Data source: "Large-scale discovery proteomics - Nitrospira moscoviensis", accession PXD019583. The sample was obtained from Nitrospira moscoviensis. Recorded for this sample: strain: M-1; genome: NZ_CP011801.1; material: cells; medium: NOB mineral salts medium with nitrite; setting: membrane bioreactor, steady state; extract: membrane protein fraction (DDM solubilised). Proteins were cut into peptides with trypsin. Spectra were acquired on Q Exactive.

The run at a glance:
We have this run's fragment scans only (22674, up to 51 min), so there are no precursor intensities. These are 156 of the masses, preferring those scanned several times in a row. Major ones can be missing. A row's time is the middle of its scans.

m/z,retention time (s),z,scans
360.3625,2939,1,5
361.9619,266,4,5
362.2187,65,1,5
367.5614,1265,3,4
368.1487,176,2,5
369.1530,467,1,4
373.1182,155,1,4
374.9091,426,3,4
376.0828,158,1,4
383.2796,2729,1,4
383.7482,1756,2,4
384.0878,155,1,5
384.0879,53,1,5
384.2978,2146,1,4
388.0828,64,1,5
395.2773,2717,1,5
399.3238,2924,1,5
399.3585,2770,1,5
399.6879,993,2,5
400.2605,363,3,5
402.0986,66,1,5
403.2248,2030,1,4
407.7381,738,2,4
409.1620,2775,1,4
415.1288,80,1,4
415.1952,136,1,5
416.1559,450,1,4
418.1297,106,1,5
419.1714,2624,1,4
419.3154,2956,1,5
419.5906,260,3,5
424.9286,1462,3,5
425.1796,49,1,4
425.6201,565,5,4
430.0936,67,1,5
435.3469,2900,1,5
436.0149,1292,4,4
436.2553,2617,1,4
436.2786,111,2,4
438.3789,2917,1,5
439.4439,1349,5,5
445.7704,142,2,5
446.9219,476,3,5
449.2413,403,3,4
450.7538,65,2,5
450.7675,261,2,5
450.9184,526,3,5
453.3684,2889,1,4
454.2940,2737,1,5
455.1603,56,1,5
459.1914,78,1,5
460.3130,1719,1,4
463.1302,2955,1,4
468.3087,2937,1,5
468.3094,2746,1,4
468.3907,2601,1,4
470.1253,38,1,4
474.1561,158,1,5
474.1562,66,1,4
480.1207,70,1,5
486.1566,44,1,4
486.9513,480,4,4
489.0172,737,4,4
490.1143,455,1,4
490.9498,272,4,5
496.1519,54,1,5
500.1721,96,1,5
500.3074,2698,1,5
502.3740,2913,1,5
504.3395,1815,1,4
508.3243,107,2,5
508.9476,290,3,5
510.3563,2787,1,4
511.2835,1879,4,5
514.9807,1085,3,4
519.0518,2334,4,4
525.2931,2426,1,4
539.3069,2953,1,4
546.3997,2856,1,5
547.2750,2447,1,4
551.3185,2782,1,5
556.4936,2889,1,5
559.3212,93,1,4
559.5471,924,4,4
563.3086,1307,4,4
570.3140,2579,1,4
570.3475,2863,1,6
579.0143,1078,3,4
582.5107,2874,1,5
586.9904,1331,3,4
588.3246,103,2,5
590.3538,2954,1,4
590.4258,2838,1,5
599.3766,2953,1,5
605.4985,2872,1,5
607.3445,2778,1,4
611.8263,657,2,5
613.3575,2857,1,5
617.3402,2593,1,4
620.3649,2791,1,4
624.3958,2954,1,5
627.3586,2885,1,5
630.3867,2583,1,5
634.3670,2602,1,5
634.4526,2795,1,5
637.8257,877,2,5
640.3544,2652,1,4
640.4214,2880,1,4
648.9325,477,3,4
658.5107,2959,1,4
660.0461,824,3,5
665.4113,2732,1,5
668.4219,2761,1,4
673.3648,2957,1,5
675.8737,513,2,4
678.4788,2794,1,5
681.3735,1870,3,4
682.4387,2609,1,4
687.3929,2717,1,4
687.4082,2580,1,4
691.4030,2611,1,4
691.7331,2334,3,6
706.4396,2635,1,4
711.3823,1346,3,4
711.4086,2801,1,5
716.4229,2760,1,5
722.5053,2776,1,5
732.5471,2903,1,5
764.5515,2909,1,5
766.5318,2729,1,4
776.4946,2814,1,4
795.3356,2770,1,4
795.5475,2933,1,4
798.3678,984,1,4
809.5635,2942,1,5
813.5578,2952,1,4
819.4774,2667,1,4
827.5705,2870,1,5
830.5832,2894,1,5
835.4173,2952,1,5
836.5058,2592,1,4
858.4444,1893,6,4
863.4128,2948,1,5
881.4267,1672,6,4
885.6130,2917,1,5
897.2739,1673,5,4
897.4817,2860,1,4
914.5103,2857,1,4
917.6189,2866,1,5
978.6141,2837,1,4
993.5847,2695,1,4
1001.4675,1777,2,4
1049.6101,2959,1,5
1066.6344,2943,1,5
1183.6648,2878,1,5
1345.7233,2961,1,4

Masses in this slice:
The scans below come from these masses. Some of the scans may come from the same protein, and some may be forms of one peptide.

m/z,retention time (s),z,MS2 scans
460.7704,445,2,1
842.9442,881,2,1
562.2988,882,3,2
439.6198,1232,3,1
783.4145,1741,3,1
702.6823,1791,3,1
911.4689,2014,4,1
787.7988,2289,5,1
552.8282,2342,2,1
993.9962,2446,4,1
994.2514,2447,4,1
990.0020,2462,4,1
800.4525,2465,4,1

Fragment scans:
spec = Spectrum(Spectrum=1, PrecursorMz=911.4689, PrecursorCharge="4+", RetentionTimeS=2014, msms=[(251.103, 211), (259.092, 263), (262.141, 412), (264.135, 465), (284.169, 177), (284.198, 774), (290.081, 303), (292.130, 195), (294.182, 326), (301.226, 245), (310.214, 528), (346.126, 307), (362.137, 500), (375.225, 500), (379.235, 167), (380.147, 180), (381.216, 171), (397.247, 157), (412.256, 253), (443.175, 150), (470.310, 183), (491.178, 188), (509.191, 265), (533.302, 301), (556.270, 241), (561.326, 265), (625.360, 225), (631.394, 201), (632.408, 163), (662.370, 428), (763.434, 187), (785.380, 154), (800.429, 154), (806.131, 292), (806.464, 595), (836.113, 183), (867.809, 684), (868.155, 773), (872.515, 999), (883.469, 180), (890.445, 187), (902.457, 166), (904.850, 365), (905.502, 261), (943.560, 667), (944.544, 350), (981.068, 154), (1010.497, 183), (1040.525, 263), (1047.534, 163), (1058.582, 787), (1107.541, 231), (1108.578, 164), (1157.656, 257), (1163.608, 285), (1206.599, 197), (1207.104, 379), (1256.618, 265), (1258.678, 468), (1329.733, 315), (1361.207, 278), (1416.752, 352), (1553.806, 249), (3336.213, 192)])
Best candidate: GILQYSEEPIVSIDQKGDDHSATVDAPLTSVIDK picked at isotope +2 [90%]
Ion assignments:
262.141: y2 +DK
375.225: y3 +I
561.326: y5 +SV
662.370: y6 +T
872.515: y8 +PL
943.560: y9 +A
1058.582: y10 +D
1157.656: y11 +V
1258.678: y12 +T
1329.733: y13 +A
1416.752: y14 +S
1553.806: y15 +H
1206.599: y23++
1361.207: y26++ +PIV
284.198: b3 +GIL
412.256: b4 +Q
1040.525: y20-NH3++
310.214: int. PIV
346.126: int. SEE
362.137: int. YSE-H2O
380.147: int. YSE
397.247: int. PIVS
443.175: int. SEEP
509.191: int. YSEE
625.360: int. PIVSID
1207.104: y23++ isotope

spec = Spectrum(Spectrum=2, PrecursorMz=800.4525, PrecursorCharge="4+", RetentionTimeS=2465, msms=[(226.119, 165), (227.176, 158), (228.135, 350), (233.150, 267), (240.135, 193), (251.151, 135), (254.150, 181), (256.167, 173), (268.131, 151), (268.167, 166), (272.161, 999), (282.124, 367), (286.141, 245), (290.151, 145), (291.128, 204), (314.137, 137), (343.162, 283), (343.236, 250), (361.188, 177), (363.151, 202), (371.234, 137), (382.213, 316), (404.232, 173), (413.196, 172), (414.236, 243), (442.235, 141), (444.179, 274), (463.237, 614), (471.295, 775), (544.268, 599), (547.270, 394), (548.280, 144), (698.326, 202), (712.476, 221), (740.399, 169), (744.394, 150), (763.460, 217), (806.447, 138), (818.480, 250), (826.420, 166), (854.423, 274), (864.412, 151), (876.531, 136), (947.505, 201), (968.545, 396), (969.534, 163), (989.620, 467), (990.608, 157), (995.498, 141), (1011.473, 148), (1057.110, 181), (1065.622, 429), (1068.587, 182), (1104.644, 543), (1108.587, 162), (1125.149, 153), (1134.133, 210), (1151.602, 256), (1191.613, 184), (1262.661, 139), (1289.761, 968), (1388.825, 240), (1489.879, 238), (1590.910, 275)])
Best candidate: TLGVEGVQFHPESILTTVGKDLLRNFLTL picked at isotope +1 [90%]
Ion assignments:
233.150: y2 +TL
763.460: y6
876.531: y7 +L
989.620: y8 +L
1104.644: y9 +D
1289.761: y11 +GK
1388.825: y12 +V
1489.879: y13 +T
1590.910: y14 +T
1065.622: y19++
1134.133: y20++ +H
272.161: b3 +TLG
371.234: b4 +V
1057.110: y19-NH3++
1125.149: y20-H2O++
254.150: b3-H2O
343.236: a4
268.131: int. GVE-H2O
286.141: int. GVE
314.137: int. PES
343.162: int. GVEG
413.196: int. QFH
414.236: int. GKDL

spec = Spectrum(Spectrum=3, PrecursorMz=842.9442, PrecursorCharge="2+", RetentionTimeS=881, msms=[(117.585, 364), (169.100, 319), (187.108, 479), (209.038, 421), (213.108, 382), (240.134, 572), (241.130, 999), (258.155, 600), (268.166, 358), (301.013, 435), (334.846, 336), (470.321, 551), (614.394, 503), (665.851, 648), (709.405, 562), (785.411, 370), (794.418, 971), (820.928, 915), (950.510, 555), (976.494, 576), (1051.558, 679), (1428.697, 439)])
Best candidate: TRQTFTGPSPTRPAAP [90%]
Ion assignments:
187.108: y2 +AP
709.405: y7
950.510: y10 +GPS
1051.558: y11 +T
258.155: b2 +TR
976.494: b9
665.851: b12++ +PTR
785.411: b15++ +PAA
169.100: y2-H2O
240.134: y3-H2O
241.130: b2-NH3

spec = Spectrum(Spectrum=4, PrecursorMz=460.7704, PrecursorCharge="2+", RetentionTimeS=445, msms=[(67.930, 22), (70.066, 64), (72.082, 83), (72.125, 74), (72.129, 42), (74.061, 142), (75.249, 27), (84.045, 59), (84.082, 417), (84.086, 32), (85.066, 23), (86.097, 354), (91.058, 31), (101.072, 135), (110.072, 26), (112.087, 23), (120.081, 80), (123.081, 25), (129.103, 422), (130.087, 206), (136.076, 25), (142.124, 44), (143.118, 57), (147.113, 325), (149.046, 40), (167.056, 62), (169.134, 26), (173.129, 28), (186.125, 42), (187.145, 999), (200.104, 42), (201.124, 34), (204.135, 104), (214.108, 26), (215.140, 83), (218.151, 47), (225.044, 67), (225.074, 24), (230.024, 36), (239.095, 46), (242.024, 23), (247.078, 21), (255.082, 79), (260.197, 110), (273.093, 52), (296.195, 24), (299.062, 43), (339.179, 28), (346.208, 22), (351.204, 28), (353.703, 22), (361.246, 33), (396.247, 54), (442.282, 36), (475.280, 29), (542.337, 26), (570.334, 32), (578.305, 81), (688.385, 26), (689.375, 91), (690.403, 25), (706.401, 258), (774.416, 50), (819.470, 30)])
Best candidate: TIARQFGK [99%]
Ion assignments:
147.113: y1 +K
204.135: y2 +G
351.204: y3 +F
706.401: y6 +ARQ
353.703: y6++
215.140: b2 +TI
442.282: b4 +AR
570.334: b5 +Q
129.103: y1-H2O
130.087: y1-NH3
186.125: y2-H2O
689.375: y6-NH3
74.061: a1
187.145: a2
84.045: imm. Q-NH3
84.082: imm. K-NH3
86.097: imm. L/I
101.072: imm. Q
112.087: imm. R-NH3
120.081: imm. F

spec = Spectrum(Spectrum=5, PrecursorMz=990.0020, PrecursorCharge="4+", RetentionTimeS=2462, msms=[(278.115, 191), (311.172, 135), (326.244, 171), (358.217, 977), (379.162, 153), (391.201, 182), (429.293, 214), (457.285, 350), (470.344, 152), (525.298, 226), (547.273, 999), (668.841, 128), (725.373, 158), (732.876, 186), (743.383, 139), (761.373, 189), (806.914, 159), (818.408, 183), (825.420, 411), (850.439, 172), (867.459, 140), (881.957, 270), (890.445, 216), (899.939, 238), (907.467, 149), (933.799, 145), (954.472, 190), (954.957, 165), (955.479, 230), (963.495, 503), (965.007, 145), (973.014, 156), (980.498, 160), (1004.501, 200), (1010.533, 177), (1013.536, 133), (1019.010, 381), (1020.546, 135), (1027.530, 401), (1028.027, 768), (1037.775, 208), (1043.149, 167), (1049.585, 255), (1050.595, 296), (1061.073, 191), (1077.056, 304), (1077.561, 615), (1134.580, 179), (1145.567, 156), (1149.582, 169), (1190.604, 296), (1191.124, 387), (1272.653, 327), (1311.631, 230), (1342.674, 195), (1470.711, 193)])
Best candidate: MLLVIDNYDSFTYNLVQYLGELGEDVRVYRNDK picked at isotope +2 [70%]; alternatively MLLVIDNYDSFTYN(+0.98)LVQYLGELGEDVRVYRNDK picked at isotope +1 [15%]
Ion assignments (best match):
1049.585: y8
525.298: y8++
825.420: y14++
881.957: y15++ +L
963.495: y16++ +Y
1027.530: y17++ +Q
1077.056: y18++ +V
1190.604: y20++ +NL
358.217: b3 +MLL
457.285: b4 +V
1311.631: b11
954.472: y16-H2O++
1019.010: y17-NH3++
429.293: a4
326.244: int. LLV
379.162: int. TYN
391.201: int. YNL
1028.027: y17++ isotope
1050.595: y8 isotope
1077.561: y18++ isotope

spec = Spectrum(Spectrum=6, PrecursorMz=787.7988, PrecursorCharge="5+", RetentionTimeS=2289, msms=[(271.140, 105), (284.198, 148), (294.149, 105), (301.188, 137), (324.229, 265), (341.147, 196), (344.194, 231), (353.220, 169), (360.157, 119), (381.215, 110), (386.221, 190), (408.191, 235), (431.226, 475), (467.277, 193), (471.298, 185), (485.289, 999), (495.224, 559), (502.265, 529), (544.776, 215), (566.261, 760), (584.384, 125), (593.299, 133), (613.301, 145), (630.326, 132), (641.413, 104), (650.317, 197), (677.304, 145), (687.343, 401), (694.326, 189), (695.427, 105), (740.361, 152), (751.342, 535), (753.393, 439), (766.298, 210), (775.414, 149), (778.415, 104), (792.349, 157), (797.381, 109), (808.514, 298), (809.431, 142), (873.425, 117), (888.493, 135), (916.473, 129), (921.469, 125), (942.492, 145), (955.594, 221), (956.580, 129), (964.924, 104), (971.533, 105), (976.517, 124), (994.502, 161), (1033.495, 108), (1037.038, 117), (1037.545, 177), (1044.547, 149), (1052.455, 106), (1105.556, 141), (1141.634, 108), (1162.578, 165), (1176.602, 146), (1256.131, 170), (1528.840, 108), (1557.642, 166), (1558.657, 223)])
Best candidate: AWKVPILFLGLSLPEHGYHAPNEYFDWGQASGGM(+15.99)K picked at isotope +3 [85%]
Ion assignments:
294.149: y2 +M(+15.99)K
408.191: y4 +GG
495.224: y5 +S
566.261: y6 +A
694.326: y7 +Q
751.342: y8 +G
1052.455: y10 +DW
386.221: b3 +AWK
485.289: b4 +V
695.427: b6 +PI
808.514: b7 +L
955.594: b8 +F
344.194: y4-CH4SO
431.226: y5-CH4SO
502.265: y6-CH4SO
630.326: y7-CH4SO
677.304: y7-NH3
687.343: y8-CH4SO
873.425: y9-CH4SO
467.277: b4-H2O
284.198: int. LGL
324.229: int. PIL
341.147: int. PNE
471.298: int. PILF
584.384: int. PILFL

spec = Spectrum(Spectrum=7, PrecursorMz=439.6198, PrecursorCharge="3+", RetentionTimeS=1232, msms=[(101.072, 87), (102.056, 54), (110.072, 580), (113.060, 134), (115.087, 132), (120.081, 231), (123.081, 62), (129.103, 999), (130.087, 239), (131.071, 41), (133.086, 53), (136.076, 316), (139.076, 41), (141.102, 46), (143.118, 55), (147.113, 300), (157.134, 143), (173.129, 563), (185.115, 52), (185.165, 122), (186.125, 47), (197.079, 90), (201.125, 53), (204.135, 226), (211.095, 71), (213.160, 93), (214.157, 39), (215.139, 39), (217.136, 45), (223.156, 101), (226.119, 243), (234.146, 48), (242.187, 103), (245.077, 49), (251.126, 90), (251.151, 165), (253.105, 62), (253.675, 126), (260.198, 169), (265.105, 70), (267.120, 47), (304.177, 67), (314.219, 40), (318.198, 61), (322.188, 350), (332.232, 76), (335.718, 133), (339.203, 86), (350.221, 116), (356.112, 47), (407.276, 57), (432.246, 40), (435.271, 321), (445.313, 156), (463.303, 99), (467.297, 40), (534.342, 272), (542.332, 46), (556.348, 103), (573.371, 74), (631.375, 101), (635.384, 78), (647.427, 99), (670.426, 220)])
Best candidate: ALHLVLPQLKGK [99%]
Ion assignments:
147.113: y1 +K
204.135: y2 +G
332.232: y3 +K
445.313: y4 +L
573.371: y5 +Q
670.426: y6 +P
335.718: y6++
322.188: b3 +ALH
435.271: b4 +L
534.342: b5 +V
647.427: b6 +L
129.103: y1-H2O
130.087: y1-NH3
186.125: y2-H2O
314.219: y3-H2O
556.348: y5-NH3
304.177: b3-H2O
157.134: a2
407.276: a4
339.203: int. LPQ
350.221: int. HLV
463.303: int. LHLV
467.297: int. PQLK
101.072: imm. Q
110.072: imm. H

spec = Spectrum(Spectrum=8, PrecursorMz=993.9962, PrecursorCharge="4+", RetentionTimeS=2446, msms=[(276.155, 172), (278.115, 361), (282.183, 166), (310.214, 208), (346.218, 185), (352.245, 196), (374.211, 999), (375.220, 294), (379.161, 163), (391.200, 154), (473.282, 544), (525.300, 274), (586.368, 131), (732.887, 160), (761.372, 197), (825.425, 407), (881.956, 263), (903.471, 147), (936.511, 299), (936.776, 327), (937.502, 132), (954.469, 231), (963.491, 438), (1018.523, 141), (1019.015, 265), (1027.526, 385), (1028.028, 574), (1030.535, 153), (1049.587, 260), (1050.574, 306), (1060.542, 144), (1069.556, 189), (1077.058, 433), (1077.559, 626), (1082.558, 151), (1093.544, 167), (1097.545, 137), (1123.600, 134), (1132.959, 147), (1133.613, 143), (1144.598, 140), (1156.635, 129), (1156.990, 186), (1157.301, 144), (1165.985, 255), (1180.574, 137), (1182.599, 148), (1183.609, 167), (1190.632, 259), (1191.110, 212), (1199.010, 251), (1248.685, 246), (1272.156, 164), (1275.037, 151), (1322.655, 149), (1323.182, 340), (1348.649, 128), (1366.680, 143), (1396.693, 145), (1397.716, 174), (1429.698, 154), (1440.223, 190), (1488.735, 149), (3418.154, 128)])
Best candidate: M(+15.99)LLVIDNYDSFTYN(+0.98)LVQYLGELGEDVRVYRNDK picked at isotope +1 [70%]; alternatively M(+15.99)LLVIDNYDSFTYNLVQYLGELGEDVRVYRNDK picked at isotope +2 [20%]
Ion assignments (best match):
1049.587: y8
525.300: y8++
825.425: y14++
881.956: y15++ +L
963.491: y16++ +Y
1027.526: y17++ +Q
1077.058: y18++ +V
1133.613: y19++ +L
1191.110: y20++ +N(+0.98)
1323.182: y22++ +TY
1396.693: y23++ +F
1440.223: y24++ +S
374.211: b3 +M(+15.99)LL
473.282: b4 +V
586.368: b5 +I
1093.544: b9
1180.574: b10 +S
954.469: y16-H2O++
1018.523: y17-H2O++
1019.015: y17-NH3++
1182.599: y20-NH3++
1488.735: y25-H2O++
310.214: b3-CH4SO
346.218: a3
278.115: int. NY
391.200: int. VQY
1028.028: y17++ isotope
1077.559: y18++ isotope

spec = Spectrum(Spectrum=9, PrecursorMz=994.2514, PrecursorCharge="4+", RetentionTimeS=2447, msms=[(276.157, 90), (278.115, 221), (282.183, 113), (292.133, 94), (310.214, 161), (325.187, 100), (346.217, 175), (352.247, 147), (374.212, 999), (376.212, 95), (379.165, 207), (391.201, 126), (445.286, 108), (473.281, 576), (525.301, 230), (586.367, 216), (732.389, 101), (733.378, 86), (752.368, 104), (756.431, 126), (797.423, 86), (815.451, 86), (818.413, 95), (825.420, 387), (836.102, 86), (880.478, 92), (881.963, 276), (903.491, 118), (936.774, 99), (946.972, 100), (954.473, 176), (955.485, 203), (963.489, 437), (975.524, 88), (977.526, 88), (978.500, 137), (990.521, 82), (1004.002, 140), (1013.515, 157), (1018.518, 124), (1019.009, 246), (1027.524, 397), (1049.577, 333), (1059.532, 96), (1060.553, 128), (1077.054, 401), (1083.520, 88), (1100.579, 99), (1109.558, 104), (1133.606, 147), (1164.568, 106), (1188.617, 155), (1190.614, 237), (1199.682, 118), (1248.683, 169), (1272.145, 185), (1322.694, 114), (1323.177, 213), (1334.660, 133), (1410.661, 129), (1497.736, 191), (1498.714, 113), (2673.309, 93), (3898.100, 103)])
Best candidate: M(+15.99)LLVIDNYDSFTYNLVQYLGELGEDVRVYRNDK picked at isotope +3 [90%]
Ion assignments:
1049.577: y8
525.301: y8++
732.389: y12++
825.420: y14++ +GE
881.963: y15++ +L
963.489: y16++ +Y
1027.524: y17++ +Q
1077.054: y18++ +V
1133.606: y19++ +L
1190.614: y20++ +N
1272.145: y21++ +Y
1322.694: y22++ +T
374.212: b3 +M(+15.99)LL
473.281: b4 +V
586.367: b5 +I
978.500: b8 +DNY
954.473: y16-H2O++
1018.518: y17-H2O++
1019.009: y17-NH3++
310.214: b3-CH4SO
797.423: b7-H2O
1410.661: b12-H2O
346.217: a3
445.286: a4
278.115: int. NY
292.133: int. QY
379.165: int. TYN
391.201: int. YNL

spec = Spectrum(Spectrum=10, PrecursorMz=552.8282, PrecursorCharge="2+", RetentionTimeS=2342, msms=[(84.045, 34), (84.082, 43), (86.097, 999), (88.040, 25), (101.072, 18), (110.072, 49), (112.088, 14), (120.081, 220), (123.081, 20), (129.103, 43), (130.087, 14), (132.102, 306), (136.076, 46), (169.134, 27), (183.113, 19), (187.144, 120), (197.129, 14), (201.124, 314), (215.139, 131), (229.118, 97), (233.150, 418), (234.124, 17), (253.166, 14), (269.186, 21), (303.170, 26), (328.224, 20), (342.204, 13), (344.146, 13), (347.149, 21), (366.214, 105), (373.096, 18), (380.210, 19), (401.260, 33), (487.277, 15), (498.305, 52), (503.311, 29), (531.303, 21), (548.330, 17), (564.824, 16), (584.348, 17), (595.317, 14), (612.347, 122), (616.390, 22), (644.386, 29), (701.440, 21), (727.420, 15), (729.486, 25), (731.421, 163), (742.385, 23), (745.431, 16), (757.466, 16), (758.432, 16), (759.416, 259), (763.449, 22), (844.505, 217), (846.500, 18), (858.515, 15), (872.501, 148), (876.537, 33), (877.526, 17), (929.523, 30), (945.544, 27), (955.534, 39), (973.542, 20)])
Best candidate: DLLRNFLTL [99%]
Ion assignments:
132.102: y1 +L
233.150: y2 +T
763.449: y6
876.537: y7 +L
229.118: b2 +DL
342.204: b3 +L
498.305: b4 +R
612.347: b5 +N
759.416: b6 +F
380.210: b6++
872.501: b7 +L
973.542: b8 +T
487.277: b8++
215.139: y2-H2O
328.224: y3-H2O
745.431: y6-H2O
858.515: y7-H2O
595.317: b5-NH3
742.385: b6-NH3
955.534: b8-H2O
88.040: a1
201.124: a2
731.421: a6
844.505: a7
531.303: int. LRNF
86.097: imm. L/I
112.088: imm. R-NH3
120.081: imm. F

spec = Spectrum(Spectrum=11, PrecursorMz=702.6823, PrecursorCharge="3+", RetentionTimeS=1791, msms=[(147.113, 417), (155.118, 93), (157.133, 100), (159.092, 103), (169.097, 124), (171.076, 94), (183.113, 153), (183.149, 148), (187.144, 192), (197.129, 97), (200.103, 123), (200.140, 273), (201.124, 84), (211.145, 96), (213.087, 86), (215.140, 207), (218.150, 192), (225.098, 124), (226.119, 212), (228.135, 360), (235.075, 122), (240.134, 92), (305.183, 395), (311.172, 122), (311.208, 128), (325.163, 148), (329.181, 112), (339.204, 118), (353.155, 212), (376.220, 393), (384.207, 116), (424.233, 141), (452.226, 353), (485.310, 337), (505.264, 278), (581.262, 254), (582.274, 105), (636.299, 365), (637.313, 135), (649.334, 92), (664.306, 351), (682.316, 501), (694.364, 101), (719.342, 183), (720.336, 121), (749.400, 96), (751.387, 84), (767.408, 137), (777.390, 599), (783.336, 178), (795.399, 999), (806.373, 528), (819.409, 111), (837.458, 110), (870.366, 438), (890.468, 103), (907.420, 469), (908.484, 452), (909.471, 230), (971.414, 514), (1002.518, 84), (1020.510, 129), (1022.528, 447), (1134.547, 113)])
Best candidate: GASHVETLINLTSM(+15.99)MEASAK [95%]
Ion assignments:
147.113: y1 +K
218.150: y2 +A
305.183: y3 +S
376.220: y4 +A
505.264: y5 +E
636.299: y6 +M
783.336: y7 +M(+15.99)
870.366: y8 +S
971.414: y9 +T
353.155: b4
452.226: b5 +V
581.262: b6 +E
682.316: b7 +T
795.399: b8 +L
908.484: b9 +I
1022.528: b10 +N
200.140: y2-H2O
201.124: y2-NH3
719.342: y7-CH4SO
806.373: y8-CH4SO
907.420: y9-CH4SO
1134.547: y11-CH4SO
664.306: b7-H2O
777.390: b8-H2O
890.468: b9-H2O
325.163: a4
424.233: a5
767.408: a8
187.144: int. TL-CO
197.129: int. TL-H2O
215.140: int. TL
225.098: int. SH
228.135: int. IN
235.075: int. SM(+15.99)
311.172: int. NLT-H2O
329.181: int. NLT

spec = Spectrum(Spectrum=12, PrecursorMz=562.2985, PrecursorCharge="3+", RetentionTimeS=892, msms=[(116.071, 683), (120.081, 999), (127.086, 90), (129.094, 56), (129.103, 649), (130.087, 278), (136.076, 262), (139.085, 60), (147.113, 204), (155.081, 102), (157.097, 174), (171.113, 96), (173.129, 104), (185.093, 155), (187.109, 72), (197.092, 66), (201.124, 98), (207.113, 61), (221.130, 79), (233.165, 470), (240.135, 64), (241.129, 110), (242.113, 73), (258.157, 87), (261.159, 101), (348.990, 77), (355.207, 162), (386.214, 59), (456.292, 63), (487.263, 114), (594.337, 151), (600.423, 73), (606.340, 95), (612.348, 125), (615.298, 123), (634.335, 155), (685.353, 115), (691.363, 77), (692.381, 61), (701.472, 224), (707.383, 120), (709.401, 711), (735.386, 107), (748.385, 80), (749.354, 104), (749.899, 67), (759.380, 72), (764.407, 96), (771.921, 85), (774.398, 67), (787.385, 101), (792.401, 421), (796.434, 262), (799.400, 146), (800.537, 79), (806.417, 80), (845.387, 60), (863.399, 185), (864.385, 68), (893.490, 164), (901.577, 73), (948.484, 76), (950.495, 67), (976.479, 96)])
The same neutral mass as scan 3, at another charge and at about the same time. The peaks in common include that scan's b2, b9, y2, y7 and y10.
Best candidate: TRQTFTGPSPTRPAAP [99%]
Ion assignments:
116.071: y1 +P
187.109: y2 +A
612.348: y6
709.401: y7 +P
355.207: y7++
796.434: y8 +S
893.490: y9 +P
950.495: y10 +G
258.157: b2 +TR
386.214: b3 +Q
487.263: b4 +T
634.335: b5 +F
735.386: b6 +T
792.401: b7 +G
976.479: b9 +PS
749.899: b14++
240.135: y3-H2O
594.337: y6-H2O
692.381: y7-NH3
241.129: b2-NH3
774.398: b7-H2O
606.340: a5
707.383: a6
764.407: a7
127.086: int. GP-CO
155.081: int. GP
157.097: int. PS-CO
185.093: int. PS
242.113: int. GPS
120.081: imm. F

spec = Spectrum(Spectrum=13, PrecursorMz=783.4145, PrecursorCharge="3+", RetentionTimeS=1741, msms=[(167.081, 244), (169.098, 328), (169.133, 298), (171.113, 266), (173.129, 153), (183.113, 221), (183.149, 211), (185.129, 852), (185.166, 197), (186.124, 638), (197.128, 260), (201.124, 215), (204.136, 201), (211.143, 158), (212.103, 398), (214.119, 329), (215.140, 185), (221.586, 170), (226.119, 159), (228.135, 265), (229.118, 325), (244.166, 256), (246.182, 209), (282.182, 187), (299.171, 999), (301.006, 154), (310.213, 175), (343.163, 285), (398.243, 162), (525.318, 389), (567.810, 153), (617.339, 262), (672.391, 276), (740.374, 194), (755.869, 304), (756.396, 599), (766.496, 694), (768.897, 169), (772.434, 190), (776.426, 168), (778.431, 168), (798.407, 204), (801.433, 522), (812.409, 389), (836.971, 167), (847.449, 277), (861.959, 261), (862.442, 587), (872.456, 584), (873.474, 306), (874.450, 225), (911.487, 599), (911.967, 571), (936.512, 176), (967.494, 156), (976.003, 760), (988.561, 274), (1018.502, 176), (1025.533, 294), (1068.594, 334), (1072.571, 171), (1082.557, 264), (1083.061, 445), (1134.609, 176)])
Best candidate: ALNVEVVIESTGRFTDREGAGK [90%]
Ion assignments:
204.136: y2 +GK
617.339: y6
755.869: y14++
812.409: y15++ +I
861.959: y16++ +V
911.487: y17++ +V
976.003: y18++ +E
1025.533: y19++ +V
1082.557: y20++ +N
185.129: b2 +AL
299.171: b3 +N
398.243: b4 +V
186.124: y2-H2O
967.494: y18-NH3++
343.163: int. NVE
1083.061: y20++ isotope

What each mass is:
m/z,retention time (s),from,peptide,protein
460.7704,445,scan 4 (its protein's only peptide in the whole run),TIARQFGK,ymxG (rests on one peptide)
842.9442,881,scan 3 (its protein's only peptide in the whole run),TRQTFTGPSPTRPAAP,Nuclear transport factor 2 family protein (A0A0K2GIX1) (rests on one peptide)
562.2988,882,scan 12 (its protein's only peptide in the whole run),TRQTFTGPSPTRPAAP,Nuclear transport factor 2 family protein (A0A0K2GIX1) (rests on one peptide)
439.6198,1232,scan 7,ALHLVLPQLKGK,gapA
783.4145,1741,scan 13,ALNVEVVIESTGRFTDREGAGK,gapA
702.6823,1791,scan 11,GASHVETLINLTSM(+15.99)MEASAK,Lipoprotein (A0A0K2GHS3)
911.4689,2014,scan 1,GILQYSEEPIVSIDQKGDDHSATVDAPLTSVIDK picked at isotope +2,gapA
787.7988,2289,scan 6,AWKVPILFLGLSLPEHGYHAPNEYFDWGQASGGM(+15.99)K picked at isotope +3,Putative Peptidase M20 (A0A0K2GJ51)
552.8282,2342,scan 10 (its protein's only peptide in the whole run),DLLRNFLTL,pabA (rests on one peptide)
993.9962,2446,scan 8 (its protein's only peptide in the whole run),M(+15.99)LLVIDNYDSFTYN(+0.98)LVQYLGELGEDVRVYRNDK picked at isotope +1 (uncertain),pabA (rests on one peptide)
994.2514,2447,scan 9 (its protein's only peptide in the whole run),M(+15.99)LLVIDNYDSFTYNLVQYLGELGEDVRVYRNDK picked at isotope +3,pabA (rests on one peptide)
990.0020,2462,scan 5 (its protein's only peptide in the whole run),MLLVIDNYDSFTYNLVQYLGELGEDVRVYRNDK picked at isotope +2 (uncertain),pabA (rests on one peptide)
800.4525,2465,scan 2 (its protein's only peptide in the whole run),TLGVEGVQFHPESILTTVGKDLLRNFLTL picked at isotope +1,pabA (rests on one peptide)

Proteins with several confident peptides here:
- Scans 1, 7 and 13: 3 peptides of Glyceraldehyde-3-phosphate dehydrogenase (gapA, A0A0K2G8Y1). These scans cover residues 87-108, 215-226 and 271-304 of its 337 residues.
- Scans 2, 5, 8, 9 and 10: 3 peptides of Aminodeoxychorismate synthase, subunit II (pabA, A0A0K2GDM0). These scans cover residues 1-33 and 159-187 of its 187 residues.